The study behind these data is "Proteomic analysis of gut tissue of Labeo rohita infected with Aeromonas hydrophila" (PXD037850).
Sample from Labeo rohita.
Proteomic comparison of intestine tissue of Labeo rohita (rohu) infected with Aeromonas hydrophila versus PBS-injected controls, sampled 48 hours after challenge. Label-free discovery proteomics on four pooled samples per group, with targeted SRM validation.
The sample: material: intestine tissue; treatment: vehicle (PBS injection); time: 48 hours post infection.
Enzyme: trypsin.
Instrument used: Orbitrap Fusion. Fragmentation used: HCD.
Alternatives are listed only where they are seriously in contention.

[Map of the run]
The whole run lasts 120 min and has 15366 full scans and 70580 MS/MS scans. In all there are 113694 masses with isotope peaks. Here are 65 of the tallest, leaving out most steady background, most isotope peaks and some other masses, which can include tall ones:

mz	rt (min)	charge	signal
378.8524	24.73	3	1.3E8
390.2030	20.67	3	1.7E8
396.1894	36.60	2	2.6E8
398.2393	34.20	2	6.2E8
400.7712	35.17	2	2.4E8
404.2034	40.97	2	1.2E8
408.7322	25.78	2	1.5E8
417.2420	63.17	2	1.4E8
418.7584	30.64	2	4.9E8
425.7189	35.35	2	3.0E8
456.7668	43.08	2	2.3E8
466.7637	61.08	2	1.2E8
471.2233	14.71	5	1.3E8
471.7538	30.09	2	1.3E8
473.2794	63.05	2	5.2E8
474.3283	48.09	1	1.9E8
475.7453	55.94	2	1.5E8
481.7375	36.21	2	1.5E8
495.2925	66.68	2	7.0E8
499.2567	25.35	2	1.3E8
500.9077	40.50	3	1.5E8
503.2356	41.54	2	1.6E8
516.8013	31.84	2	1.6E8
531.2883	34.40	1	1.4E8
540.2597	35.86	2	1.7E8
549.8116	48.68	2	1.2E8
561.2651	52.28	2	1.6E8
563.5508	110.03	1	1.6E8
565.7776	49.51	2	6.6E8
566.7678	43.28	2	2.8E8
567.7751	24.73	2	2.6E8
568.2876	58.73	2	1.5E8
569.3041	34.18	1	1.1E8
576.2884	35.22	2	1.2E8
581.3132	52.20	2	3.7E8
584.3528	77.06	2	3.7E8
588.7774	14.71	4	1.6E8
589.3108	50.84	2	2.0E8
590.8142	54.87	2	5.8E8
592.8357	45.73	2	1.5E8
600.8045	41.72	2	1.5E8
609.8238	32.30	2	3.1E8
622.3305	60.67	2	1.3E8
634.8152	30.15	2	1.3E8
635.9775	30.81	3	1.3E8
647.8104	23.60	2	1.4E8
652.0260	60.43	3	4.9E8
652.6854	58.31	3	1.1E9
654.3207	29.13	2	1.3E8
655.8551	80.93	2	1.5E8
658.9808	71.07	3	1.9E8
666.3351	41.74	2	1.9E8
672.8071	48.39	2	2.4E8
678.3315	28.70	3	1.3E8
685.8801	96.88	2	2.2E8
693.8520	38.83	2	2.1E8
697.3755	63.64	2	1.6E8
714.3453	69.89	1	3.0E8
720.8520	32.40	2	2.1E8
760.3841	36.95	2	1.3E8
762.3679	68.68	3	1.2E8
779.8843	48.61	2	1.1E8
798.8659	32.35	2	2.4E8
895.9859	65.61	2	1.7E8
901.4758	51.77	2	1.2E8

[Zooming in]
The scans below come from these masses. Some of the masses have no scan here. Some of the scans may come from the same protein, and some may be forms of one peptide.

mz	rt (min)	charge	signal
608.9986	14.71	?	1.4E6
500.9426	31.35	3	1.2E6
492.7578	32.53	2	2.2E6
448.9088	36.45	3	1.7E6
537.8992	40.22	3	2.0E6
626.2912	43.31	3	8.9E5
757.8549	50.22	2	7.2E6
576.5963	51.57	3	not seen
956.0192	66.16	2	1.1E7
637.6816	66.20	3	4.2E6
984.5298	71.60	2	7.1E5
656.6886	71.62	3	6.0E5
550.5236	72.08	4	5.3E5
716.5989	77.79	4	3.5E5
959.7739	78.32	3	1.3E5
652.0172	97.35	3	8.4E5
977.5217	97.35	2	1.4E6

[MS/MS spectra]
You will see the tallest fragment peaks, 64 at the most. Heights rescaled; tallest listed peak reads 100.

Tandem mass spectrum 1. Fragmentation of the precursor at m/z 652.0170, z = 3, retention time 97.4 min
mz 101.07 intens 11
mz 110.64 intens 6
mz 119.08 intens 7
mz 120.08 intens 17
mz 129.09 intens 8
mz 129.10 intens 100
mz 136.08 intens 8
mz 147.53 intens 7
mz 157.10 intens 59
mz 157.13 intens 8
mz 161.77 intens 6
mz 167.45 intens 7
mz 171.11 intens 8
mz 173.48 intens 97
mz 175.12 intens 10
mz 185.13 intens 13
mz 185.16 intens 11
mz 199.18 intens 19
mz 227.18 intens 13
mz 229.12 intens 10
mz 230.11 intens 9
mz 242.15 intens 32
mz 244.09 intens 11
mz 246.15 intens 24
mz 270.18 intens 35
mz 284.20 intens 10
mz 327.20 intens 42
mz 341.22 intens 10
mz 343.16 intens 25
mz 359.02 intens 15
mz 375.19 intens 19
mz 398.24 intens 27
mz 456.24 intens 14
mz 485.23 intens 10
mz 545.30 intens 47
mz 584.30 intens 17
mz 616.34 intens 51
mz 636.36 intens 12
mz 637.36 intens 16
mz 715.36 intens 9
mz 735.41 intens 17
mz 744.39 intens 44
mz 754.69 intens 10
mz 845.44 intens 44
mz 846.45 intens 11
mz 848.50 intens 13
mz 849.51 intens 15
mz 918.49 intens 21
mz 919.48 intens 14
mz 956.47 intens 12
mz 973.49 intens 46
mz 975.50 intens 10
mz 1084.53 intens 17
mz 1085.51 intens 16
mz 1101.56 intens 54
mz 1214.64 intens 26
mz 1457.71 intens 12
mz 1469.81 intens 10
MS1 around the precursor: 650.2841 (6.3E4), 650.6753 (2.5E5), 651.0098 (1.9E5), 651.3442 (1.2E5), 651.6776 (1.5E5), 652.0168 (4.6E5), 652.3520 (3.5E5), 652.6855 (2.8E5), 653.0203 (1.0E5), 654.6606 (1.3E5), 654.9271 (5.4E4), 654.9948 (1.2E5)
Sequences that fit:
  [+43.0058]-IIGAVDQIQQTQAGLEAR (confidence 85%)
Peaks accounted for: 129.10: a1+ | 157.10: b1+ | 1101.56: y10+ | 616.34: y6+ | 545.30: y5+ | 973.49: y9+ | 744.39: y7+ | 845.44: y8+ | 327.20: b3+ | 270.18: b2+ | 242.15: internal QI | 398.24: b4+ | 1214.64: y11+ | 343.16: internal VDQ | 246.15: y2+ | 375.19: y3+ | 1084.53: y10-NH3+ | 1457.71: y13+ | 956.47: y9-NH3+ | 244.09: internal DQ | 101.07: Q immonium | 485.23: internal DQIQ | 175.12: y1+ | 230.11: internal QT | 171.11: internal IG

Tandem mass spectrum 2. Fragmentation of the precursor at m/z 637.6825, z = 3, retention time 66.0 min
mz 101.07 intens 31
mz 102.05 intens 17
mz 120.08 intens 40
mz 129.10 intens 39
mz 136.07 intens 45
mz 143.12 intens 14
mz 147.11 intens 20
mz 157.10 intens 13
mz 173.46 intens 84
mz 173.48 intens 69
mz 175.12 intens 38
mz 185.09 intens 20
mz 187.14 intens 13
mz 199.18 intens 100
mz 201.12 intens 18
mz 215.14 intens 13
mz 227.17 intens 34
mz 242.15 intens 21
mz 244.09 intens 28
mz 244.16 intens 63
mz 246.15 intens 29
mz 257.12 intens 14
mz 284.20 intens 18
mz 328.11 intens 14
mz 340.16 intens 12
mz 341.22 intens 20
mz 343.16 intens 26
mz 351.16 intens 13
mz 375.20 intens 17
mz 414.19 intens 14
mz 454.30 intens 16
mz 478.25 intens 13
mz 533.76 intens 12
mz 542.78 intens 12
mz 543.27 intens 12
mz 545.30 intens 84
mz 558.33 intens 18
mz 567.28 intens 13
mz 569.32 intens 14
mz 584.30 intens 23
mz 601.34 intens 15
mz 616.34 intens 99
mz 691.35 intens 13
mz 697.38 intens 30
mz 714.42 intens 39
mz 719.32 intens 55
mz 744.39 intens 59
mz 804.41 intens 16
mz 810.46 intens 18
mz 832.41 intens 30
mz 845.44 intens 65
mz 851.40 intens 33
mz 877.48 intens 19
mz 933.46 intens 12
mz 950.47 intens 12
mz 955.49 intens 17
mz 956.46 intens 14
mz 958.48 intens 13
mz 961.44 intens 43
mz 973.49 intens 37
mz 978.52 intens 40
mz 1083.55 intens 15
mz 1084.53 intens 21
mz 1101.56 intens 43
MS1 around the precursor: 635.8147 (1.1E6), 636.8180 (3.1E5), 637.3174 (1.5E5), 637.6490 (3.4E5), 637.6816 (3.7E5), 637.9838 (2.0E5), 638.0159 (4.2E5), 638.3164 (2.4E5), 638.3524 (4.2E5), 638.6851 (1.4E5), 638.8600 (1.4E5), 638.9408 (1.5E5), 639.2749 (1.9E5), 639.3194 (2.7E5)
Against scan 1, this peptide measures about 43.00 Da lighter. The peaks in common include that scan's y1+, y2+, y5+, y6+, y7+, y8+, y9+ and y10+. Moved by the same mass: scan 1's b2+ to 227.17, b3+ to 284.20.
Sequences that fit:
  IIGAVDQIQQTQAGLEAR (confidence 99%)
Peaks accounted for: 199.18: a2+ | 616.34: y6+ | 545.30: y5+ | 845.44: y8+ | 744.39: y7+ | 1101.56: y10+ | 175.12: y1+ | 973.49: y9+ | 227.17: b2+ | 101.07: Q immonium | 697.38: b7+ | 246.15: y2+ | 244.09: internal DQ | 343.16: internal VDQ | 242.15: internal QI | 1084.53: y10-NH3+ | 341.22: internal IGAV | 284.20: b3+ | 102.05: E immonium | 955.49: y9-H2O+ | 454.30: b5+ | 1083.55: y10-H2O+ | 257.12: internal QQ | 414.19: internal AVDQ | 569.32: b6+ | 956.46: y9-NH3+ | 478.25: y9-H2O++

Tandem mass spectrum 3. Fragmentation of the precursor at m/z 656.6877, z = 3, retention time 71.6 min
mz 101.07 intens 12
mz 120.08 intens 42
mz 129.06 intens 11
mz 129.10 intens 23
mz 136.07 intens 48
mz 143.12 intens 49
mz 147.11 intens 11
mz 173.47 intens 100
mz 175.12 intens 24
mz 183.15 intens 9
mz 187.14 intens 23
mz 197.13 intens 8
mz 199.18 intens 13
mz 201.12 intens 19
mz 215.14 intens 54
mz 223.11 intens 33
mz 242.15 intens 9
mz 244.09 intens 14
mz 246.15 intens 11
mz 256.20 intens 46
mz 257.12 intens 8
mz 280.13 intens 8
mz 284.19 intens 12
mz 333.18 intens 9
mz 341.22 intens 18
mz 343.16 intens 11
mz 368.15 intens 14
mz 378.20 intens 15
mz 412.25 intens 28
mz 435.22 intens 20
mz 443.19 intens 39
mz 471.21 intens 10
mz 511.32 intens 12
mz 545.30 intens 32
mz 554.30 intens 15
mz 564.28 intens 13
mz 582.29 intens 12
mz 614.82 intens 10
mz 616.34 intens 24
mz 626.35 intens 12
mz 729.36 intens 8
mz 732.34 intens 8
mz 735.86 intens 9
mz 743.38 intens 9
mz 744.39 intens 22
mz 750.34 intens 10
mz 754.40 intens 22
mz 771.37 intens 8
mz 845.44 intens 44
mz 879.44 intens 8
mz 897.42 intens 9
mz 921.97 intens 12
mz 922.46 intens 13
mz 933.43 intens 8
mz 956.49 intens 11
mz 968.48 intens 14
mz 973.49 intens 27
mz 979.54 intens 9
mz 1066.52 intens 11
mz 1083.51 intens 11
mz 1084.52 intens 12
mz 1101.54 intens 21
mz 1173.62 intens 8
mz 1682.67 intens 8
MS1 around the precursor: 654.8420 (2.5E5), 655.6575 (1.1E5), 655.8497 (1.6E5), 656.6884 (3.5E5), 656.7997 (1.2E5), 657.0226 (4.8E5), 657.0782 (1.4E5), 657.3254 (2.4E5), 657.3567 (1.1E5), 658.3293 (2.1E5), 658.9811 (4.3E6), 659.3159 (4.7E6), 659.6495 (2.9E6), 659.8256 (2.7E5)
Compared with scan 2, the neutral mass is about 57.02 Da heavier. The peaks in common include that scan's y1+, y2+, y5+, y6+, y7+, y8+, y9+ and y10+. Moved by the same mass: scan 2's b2+ to 284.19, b3+ to 341.22, b5+ to 511.32, b6+ to 626.35, b7+ to 754.40.
Sequences that fit:
  [+57.0215]-IIGAVDQIQQTQAGLEAR (confidence 70%)
Peaks accounted for: 143.12: a1+ | 256.20: a2+ | 845.44: y8+ | 545.30: y5+ | 412.25: b4+ | 973.49: y9+ | 616.34: y6+ | 175.12: y1+ | 744.39: y7+ | 754.40: b7+ | 1101.54: y10+ | 341.22: b3+ | 626.35: b6+ | 101.07: Q immonium | 511.32: b5+ | 284.19: b2+ | 1084.52: y10-NH3+ | 246.15: y2+ | 343.16: internal VDQ | 242.15: internal IGA | 257.12: internal QAG | 729.36: y13++

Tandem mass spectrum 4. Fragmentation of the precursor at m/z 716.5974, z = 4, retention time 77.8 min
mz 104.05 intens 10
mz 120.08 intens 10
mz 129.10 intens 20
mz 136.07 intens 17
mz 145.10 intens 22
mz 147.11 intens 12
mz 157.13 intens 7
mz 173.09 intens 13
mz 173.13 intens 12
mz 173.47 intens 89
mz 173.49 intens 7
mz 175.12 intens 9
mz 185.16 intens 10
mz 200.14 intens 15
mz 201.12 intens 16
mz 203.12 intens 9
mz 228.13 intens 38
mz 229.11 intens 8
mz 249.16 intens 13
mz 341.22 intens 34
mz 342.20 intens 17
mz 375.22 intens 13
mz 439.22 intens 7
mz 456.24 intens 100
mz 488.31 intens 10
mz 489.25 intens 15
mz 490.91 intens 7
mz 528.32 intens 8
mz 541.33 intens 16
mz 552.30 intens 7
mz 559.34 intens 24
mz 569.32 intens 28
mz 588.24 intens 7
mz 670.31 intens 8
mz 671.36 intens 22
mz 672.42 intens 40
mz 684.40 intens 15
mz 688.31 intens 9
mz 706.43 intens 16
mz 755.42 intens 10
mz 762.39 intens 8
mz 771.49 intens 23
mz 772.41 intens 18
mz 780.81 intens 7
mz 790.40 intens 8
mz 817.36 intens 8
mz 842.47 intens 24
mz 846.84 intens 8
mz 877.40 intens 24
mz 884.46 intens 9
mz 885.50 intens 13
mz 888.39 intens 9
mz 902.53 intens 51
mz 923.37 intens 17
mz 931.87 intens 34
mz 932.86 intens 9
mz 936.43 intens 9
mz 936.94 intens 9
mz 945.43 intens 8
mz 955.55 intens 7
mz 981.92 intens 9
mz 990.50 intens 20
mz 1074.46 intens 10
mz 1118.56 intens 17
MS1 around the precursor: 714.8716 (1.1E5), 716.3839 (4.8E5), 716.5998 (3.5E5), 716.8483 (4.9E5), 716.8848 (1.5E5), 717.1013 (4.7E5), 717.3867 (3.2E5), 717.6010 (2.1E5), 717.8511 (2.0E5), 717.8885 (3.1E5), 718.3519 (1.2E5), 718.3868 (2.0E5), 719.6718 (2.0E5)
Sequences that fit:
  TAEEKEEAGEGDKGEMNGVMVLALLDK (confidence 99%)
Peaks accounted for: 902.53: y8+ | 672.42: y6+ | 931.87: b18++ | 559.34: y5+ | 771.49: y7+ | 145.10: a2+ | 129.10: y1-H2O+ | 342.20: internal LLD | 923.37: b18-NH3++ | 541.33: y5-H2O+ | 173.09: b2+ | 885.50: y8-NH3+ | 375.22: y3+ | 147.11: y1+ | 1074.46: b10+ | 488.31: y4+ | 104.05: M immonium | 688.31: b6+ | 888.39: b8+ | 817.36: b7+ | 670.31: b6-H2O+

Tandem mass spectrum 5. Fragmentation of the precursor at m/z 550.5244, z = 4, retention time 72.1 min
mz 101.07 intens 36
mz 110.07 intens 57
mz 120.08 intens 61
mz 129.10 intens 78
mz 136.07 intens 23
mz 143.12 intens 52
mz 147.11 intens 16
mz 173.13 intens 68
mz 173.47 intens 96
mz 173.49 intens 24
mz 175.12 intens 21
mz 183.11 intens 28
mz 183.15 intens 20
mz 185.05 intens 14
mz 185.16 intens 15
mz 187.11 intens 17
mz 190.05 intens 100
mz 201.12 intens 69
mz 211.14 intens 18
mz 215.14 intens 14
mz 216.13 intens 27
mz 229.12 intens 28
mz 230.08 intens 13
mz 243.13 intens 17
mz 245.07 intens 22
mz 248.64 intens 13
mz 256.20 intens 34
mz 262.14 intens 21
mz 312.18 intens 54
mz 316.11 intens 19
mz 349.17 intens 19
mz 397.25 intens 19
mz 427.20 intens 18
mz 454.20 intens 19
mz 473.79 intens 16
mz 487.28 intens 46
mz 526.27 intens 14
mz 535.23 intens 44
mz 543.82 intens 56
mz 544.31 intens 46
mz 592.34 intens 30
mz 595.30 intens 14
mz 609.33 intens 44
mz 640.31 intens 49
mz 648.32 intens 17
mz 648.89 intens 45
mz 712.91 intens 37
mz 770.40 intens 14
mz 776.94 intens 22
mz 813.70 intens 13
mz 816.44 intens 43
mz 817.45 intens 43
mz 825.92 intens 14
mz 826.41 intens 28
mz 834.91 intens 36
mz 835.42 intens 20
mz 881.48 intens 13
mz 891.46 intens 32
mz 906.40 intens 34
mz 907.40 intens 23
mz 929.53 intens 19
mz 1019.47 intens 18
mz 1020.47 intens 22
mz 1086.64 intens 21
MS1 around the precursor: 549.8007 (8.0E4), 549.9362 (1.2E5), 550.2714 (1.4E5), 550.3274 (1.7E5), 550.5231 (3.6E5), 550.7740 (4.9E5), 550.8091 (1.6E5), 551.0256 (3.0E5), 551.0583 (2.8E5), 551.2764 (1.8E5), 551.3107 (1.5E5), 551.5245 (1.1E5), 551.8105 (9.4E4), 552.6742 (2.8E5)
Sequences that fit:
  [+42.0106]-M[+15.9949]EVIEDSHLHLEVPDLHK (confidence 90%)
Peaks accounted for: 190.05: b1+ | 129.10: y1-H2O+ | 110.07: H immonium | 609.33: y5+ | 834.91: y14++ | 891.46: y15++ | 826.41: y14-NH3++ | 397.25: y3+ | 147.11: y1+ | 770.40: y13++ | 825.92: y14-H2O++

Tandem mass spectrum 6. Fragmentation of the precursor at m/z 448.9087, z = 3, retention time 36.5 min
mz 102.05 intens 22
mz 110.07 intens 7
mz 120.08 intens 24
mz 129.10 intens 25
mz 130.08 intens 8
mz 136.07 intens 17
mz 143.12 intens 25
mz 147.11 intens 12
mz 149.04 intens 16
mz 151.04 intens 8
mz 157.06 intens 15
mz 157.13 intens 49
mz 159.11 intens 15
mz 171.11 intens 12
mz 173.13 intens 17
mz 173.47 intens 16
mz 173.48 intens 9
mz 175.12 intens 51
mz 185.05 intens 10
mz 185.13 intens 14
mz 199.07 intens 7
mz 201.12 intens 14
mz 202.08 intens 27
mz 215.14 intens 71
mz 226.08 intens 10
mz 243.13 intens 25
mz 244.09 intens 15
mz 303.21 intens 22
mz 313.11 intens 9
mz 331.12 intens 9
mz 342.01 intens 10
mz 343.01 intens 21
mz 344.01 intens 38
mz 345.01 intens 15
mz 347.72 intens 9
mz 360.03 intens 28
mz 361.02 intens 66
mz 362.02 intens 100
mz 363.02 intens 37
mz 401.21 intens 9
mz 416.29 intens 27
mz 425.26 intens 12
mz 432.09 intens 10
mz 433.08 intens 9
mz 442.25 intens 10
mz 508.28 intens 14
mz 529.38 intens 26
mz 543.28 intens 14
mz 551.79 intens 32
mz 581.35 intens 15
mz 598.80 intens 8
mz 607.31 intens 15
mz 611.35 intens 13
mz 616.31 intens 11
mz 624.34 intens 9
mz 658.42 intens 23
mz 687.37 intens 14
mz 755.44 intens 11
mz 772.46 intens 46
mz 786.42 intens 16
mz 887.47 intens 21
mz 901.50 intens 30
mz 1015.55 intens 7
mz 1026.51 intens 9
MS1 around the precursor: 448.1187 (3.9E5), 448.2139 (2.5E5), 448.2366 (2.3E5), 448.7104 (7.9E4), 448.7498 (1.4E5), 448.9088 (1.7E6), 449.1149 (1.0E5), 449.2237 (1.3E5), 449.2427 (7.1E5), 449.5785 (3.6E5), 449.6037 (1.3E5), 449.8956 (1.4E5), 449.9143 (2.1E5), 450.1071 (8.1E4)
Sequences that fit:
  LESNENELLKR (confidence 99%)
Peaks accounted for: 215.14: a2+ | 175.12: y1+ | 772.46: y6+ | 551.79: y9++ | 901.50: y7+ | 416.29: y3+ | 529.38: y4+ | 243.13: b2+ | 658.42: y5+ | 102.05: E immonium | 303.21: y2+ | 607.31: y10-H2O++ | 508.28: y8++ | 543.28: y9-NH3++ | 616.31: y10++ | 755.44: y6-NH3+ | 442.25: y7-H2O++ | 331.12: internal ESN | 313.11: internal ESN-H2O | 1015.55: y8+

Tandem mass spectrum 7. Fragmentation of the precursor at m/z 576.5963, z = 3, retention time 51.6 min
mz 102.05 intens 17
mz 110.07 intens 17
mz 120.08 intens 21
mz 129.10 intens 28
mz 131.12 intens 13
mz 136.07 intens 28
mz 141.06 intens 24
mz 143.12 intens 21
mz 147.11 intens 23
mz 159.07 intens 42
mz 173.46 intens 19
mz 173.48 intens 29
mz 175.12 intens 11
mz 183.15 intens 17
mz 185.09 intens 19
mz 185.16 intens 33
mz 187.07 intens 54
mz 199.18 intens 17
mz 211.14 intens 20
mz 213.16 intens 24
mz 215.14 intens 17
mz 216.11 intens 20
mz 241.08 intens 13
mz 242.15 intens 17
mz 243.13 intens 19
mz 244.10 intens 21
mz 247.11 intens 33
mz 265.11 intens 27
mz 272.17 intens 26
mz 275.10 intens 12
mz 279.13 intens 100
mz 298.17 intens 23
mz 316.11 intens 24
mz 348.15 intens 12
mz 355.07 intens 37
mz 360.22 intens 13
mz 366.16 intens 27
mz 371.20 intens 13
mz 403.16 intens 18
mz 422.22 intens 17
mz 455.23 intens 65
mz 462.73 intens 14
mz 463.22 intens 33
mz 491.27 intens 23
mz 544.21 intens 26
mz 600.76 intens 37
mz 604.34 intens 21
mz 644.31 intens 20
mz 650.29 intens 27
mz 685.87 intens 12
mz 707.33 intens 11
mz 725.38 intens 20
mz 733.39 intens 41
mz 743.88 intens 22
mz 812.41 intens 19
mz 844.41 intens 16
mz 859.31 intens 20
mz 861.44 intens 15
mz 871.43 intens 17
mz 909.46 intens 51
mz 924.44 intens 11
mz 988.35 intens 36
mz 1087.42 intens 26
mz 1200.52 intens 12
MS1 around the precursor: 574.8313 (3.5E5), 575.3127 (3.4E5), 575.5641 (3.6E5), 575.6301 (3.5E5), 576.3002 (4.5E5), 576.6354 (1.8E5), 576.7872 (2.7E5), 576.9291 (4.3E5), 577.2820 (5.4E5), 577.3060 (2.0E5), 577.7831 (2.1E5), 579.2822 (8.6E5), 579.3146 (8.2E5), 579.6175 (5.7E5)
Sequences that fit:
  GEELVLVEDHDRDSD (confidence 99%)
Peaks accounted for: 187.07: b2+ | 159.07: a2+ | 600.76: y10++ | 988.35: y8+ | 650.29: y11++ | 1087.42: y9+ | 544.21: y9++ | 316.11: b3+ | 859.31: y7+ | 110.07: H immonium | 102.05: E immonium
Apparently also in the isolation window: EYQELMNVK, charge 2, m/z 577.28; its peaks: 147.11: y1+ | 360.22: y3+ | 604.34: y5+ | 733.39: y6+ | 861.44: y7+

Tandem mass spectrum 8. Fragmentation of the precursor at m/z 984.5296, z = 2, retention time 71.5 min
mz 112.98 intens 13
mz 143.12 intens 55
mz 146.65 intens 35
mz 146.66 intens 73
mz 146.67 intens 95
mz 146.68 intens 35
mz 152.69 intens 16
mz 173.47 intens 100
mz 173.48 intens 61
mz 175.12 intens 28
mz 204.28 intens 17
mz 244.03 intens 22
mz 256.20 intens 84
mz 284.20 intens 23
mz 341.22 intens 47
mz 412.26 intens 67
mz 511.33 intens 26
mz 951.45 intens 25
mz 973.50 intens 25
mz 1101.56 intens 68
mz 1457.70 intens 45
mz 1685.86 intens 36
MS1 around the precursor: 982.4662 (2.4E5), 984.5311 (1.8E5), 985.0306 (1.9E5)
Sequences that fit:
  [+57.0215]-IIGAVDQIQQTQAGLEAR (confidence 40%)
Peaks accounted for: 256.20: a2+ | 1101.56: y10+ | 412.26: b4+ | 143.12: a1+ | 341.22: b3+ | 175.12: y1+ | 511.33: b5+ | 973.50: y9+ | 284.20: b2+

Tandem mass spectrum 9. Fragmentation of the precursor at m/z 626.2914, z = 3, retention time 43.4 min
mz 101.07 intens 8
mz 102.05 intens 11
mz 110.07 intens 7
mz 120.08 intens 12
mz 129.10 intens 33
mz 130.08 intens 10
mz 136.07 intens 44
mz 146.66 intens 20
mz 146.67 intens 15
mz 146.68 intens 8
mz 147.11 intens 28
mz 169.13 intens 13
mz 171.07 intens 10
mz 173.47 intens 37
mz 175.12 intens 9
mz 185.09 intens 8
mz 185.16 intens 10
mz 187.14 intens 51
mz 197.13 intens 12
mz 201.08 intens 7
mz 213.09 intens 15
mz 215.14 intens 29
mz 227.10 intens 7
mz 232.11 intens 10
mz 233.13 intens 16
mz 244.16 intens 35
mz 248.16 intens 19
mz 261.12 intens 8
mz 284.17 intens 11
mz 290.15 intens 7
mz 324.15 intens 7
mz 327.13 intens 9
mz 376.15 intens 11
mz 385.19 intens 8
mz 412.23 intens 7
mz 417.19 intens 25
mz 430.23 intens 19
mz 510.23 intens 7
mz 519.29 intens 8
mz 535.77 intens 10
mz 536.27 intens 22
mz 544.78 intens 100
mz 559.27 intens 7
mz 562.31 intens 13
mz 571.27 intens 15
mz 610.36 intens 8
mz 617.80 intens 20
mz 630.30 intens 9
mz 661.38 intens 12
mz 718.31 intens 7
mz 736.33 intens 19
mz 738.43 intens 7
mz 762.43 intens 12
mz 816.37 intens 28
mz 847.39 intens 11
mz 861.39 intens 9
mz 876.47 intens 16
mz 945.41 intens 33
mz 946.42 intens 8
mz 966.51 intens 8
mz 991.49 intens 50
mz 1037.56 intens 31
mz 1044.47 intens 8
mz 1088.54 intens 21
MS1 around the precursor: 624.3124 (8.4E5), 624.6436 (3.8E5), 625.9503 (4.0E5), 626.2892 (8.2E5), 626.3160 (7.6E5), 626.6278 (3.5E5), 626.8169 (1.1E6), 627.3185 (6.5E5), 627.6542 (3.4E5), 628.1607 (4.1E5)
Sequences that fit:
  SM[+15.9949]KFPEPVEGEAEGEPK (confidence 99%)
Peaks accounted for: 244.16: y2+ | 945.41: y9+ | 129.10: y1-H2O+ | 147.11: y1+ | 816.37: y8+ | 417.19: b7++ | 430.23: y4+ | 736.33: b6+ | 571.27: y11++ | 120.08: F immonium | 102.05: E immonium | 130.08: y1-NH3+ | 171.07: b2-CH4SO+ | 630.30: y6+ | 1044.47: y10+ | 559.27: y5+ | 510.23: b4+ | 718.31: b6-H2O+ | 324.15: internal PEP
Apparently also in the isolation window: YPDNTVNSLTK, charge 2, m/z 626.32; its peaks: 248.16: y2+ | 261.12: b2+ | 376.15: b3+ | 562.31: y5+ | 661.38: y6+ | 762.43: y7+ | 876.47: y8+ | 991.49: y9+

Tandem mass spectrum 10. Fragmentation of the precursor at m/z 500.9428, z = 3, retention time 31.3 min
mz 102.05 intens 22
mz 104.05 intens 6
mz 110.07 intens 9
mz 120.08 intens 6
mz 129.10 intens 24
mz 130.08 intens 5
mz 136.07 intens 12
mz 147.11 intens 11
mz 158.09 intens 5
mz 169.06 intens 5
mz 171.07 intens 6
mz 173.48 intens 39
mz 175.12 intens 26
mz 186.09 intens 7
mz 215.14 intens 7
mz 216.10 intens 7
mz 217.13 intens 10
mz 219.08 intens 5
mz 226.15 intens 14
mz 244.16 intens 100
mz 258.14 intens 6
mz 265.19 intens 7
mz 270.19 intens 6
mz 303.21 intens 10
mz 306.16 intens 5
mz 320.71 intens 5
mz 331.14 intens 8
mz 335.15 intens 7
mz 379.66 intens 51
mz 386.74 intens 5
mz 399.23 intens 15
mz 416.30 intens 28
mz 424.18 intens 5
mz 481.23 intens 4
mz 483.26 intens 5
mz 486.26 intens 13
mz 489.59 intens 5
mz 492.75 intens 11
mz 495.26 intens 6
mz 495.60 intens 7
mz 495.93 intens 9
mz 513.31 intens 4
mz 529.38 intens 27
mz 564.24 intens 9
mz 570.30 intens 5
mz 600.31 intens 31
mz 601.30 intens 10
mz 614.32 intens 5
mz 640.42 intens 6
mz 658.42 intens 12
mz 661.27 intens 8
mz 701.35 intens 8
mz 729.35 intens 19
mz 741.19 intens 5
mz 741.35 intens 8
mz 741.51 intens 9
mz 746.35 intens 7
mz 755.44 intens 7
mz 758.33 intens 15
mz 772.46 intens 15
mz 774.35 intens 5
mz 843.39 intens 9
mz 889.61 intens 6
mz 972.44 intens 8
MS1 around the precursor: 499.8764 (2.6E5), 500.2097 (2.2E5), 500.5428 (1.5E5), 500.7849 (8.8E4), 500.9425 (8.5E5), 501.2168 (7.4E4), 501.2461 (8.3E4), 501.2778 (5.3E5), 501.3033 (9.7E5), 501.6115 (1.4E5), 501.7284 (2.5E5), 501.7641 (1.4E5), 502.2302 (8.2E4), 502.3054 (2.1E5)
Compared with scan 6, this peptide measures about 156.10 Da heavier. The peaks in common include scan 6's y1+, y2+, y3+, y4+, y5+ and y6+. Shifted by that mass: scan 6's b2+ to 399.23 (b3+ here).
Sequences that fit:
  RLESNENELLKR (confidence 99%)
Peaks accounted for: 600.31: b5+ | 416.30: y3+ | 529.38: y4+ | 175.12: y1+ | 102.05: E immonium | 729.35: b6+ | 399.23: b3+ | 772.46: y6+ | 486.26: b4+ | 658.42: y5+ | 303.21: y2+ | 495.93: p-NH3+++ iso2 | 843.39: b7+ | 972.44: b8+ | 755.44: y6-NH3+ | 265.19: y4++ | 495.60: p-NH3+++ iso1 | 640.42: y5-H2O+ | 270.19: b2+ | 495.26: p-NH3+++ | 320.71: y5-H2O++ | 158.09: y1-NH3+ | 386.74: y6++

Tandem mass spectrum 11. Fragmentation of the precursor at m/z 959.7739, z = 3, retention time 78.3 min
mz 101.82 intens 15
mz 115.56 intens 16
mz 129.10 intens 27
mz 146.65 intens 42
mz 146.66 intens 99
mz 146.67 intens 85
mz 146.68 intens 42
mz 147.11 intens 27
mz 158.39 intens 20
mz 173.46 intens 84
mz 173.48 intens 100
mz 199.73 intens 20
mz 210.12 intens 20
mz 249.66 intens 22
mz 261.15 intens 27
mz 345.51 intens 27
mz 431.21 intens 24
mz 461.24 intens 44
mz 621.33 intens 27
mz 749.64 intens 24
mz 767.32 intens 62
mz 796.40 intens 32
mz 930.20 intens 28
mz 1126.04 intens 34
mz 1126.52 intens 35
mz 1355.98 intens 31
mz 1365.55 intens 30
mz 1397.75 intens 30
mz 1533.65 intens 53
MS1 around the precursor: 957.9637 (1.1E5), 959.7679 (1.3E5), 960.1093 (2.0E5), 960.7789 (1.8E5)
Sequences that fit:
  SLTEISEDEINLPASDDEDETIAENK (confidence 60%)
Peaks accounted for: 767.32: y14++ | 1533.65: y14+ | 461.24: y4+ | 1365.55: y12+ | 129.10: y1-H2O+ | 261.15: y2+ | 147.11: y1+ | 431.21: b4+

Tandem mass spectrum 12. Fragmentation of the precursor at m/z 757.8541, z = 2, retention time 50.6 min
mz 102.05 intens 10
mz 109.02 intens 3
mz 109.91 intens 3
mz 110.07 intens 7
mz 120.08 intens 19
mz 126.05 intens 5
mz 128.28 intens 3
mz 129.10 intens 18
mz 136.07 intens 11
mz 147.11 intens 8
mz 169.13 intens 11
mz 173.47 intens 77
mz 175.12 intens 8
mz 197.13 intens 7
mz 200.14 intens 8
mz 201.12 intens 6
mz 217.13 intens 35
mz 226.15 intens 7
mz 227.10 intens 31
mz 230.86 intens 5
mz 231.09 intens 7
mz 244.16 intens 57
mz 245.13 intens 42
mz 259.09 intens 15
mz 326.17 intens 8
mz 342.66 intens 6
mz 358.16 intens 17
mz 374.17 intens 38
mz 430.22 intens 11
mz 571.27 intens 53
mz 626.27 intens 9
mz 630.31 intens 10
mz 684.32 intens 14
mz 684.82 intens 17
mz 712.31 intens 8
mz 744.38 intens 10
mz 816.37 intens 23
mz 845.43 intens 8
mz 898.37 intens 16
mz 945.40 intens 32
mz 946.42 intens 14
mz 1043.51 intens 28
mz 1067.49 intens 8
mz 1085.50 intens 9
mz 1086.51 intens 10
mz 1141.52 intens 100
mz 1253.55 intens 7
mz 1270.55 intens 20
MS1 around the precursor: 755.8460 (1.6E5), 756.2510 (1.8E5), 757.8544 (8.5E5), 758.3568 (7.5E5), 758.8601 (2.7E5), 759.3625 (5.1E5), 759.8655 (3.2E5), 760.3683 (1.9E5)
Relative to scan 9, the neutral mass is about 362.16 Da lighter. The peaks in common include scan 9's y1+, y2+, y4+, y6+, y8+, y9+ and y11++. Shifted by that mass: scan 9's b6+ to 374.17 (b3+ here).
Sequences that fit:
  FPEPVEGEAEGEPK (confidence 99%)
Peaks accounted for: 1141.52: y11+ | 244.16: y2+ | 571.27: y11++ | 245.13: b2+ | 374.17: b3+ | 217.13: a2+ | 945.40: y9+ | 227.10: internal PE | 816.37: y8+ | 1270.55: y12+ | 120.08: F immonium | 129.10: y1-H2O+ | 684.82: y13++ iso1 | 684.32: y13++ | 169.13: internal PV-CO | 430.22: y4+ | 102.05: E immonium | 630.31: y6+ | 147.11: y1+ | 326.17: internal EPV | 1253.55: y12-NH3+ | 226.15: y2-H2O+ | 197.13: internal PV

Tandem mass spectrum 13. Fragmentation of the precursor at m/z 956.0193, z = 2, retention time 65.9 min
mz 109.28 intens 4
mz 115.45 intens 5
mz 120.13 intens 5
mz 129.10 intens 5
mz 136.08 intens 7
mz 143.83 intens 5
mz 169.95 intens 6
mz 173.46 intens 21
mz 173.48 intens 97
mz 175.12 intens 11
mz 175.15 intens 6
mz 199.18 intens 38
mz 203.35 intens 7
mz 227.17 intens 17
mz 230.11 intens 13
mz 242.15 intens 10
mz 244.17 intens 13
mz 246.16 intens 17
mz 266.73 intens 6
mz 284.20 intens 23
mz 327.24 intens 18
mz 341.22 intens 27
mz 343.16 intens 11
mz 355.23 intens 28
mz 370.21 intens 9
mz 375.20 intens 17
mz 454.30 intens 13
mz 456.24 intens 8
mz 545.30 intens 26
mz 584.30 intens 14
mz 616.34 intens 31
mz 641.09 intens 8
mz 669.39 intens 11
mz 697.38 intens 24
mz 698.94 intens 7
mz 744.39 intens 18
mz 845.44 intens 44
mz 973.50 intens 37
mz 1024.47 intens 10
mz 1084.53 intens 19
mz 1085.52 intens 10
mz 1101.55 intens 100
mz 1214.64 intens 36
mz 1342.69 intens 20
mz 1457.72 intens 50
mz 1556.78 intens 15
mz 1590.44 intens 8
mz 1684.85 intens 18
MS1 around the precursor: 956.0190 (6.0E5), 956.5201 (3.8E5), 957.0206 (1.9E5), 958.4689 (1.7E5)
The same neutral mass as scan 2, at another charge and at about the same time. Recurring here: scan 2's y1+, y2+, y5+, y6+, y7+, y8+, y9+ and y10+.
Sequences that fit:
  IIGAVDQIQQTQAGLEAR (confidence 99%)
Peaks accounted for: 1101.55: y10+ | 1457.72: y13+ | 845.44: y8+ | 199.18: a2+ | 973.50: y9+ | 1214.64: y11+ | 616.34: y6+ | 355.23: b4+ | 341.22: internal IGAV | 545.30: y5+ | 697.38: b7+ | 284.20: b3+ | 1342.69: y12+ | 1084.53: y10-NH3+ | 1684.85: y16+ | 744.39: y7+ | 327.24: a4+ | 375.20: y3+ | 246.16: y2+ | 227.17: b2+ | 1556.78: y14+ | 454.30: b5+ | 230.11: internal QT | 343.16: internal VDQ | 175.12: y1+ | 242.15: internal QI | 370.21: internal QIQ | 456.24: internal VDQI

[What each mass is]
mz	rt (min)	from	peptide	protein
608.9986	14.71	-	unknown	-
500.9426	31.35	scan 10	RLESNENELLKR	Polymerase I and transcript release factor-like protein (A0A498N817)
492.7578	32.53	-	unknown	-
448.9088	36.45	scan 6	LESNENELLKR	Polymerase I and transcript release factor-like protein (A0A498N817)
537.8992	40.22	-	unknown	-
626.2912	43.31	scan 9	SM[+15.9949]KFPEPVEGEAEGEPK	Polymerase I and transcript release factor-like protein (A0A498N817)
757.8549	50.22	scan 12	FPEPVEGEAEGEPK	Polymerase I and transcript release factor-like protein (A0A498N817)
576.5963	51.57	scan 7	GEELVLVEDHDRDSD	Polymerase I and transcript release factor-like protein (A0A498N817)
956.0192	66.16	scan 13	IIGAVDQIQQTQAGLEAR	Polymerase I and transcript release factor-like protein (A0A498N817)
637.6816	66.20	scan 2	IIGAVDQIQQTQAGLEAR	Polymerase I and transcript release factor-like protein (A0A498N817)
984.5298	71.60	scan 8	[+57.0215]-IIGAVDQIQQTQAGLEAR (only a guess)	Polymerase I and transcript release factor-like protein (A0A498N817), if the peptide is right
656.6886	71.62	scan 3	[+57.0215]-IIGAVDQIQQTQAGLEAR (uncertain)	Polymerase I and transcript release factor-like protein (A0A498N817), if the peptide is right
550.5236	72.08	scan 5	[+42.0106]-M[+15.9949]EVIEDSHLHLEVPDLHK	Polymerase I and transcript release factor-like protein (A0A498N817)
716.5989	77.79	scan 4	TAEEKEEAGEGDKGEMNGVMVLALLDK	Polymerase I and transcript release factor-like protein (A0A498N817)
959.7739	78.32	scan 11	SLTEISEDEINLPASDDEDETIAENK (uncertain)	Polymerase I and transcript release factor-like protein (A0A498N817), if the peptide is right
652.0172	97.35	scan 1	[+43.0058]-IIGAVDQIQQTQAGLEAR	Polymerase I and transcript release factor-like protein (A0A498N817)
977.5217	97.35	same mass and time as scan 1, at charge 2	[+43.0058]-IIGAVDQIQQTQAGLEAR	Polymerase I and transcript release factor-like protein (A0A498N817)

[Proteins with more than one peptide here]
- Scans 1, 2, 4, 5, 6, 7, 9, 10, 12 and 13: 8 peptides of Polymerase I and transcript release factor-like protein (ROHU_036229, A0A498N817). These scans cover residues 1-18, 47-91, 150-161, 184-200 and 441-455 of its 455 residues. Scans 3, 8 and 11 may belong here too.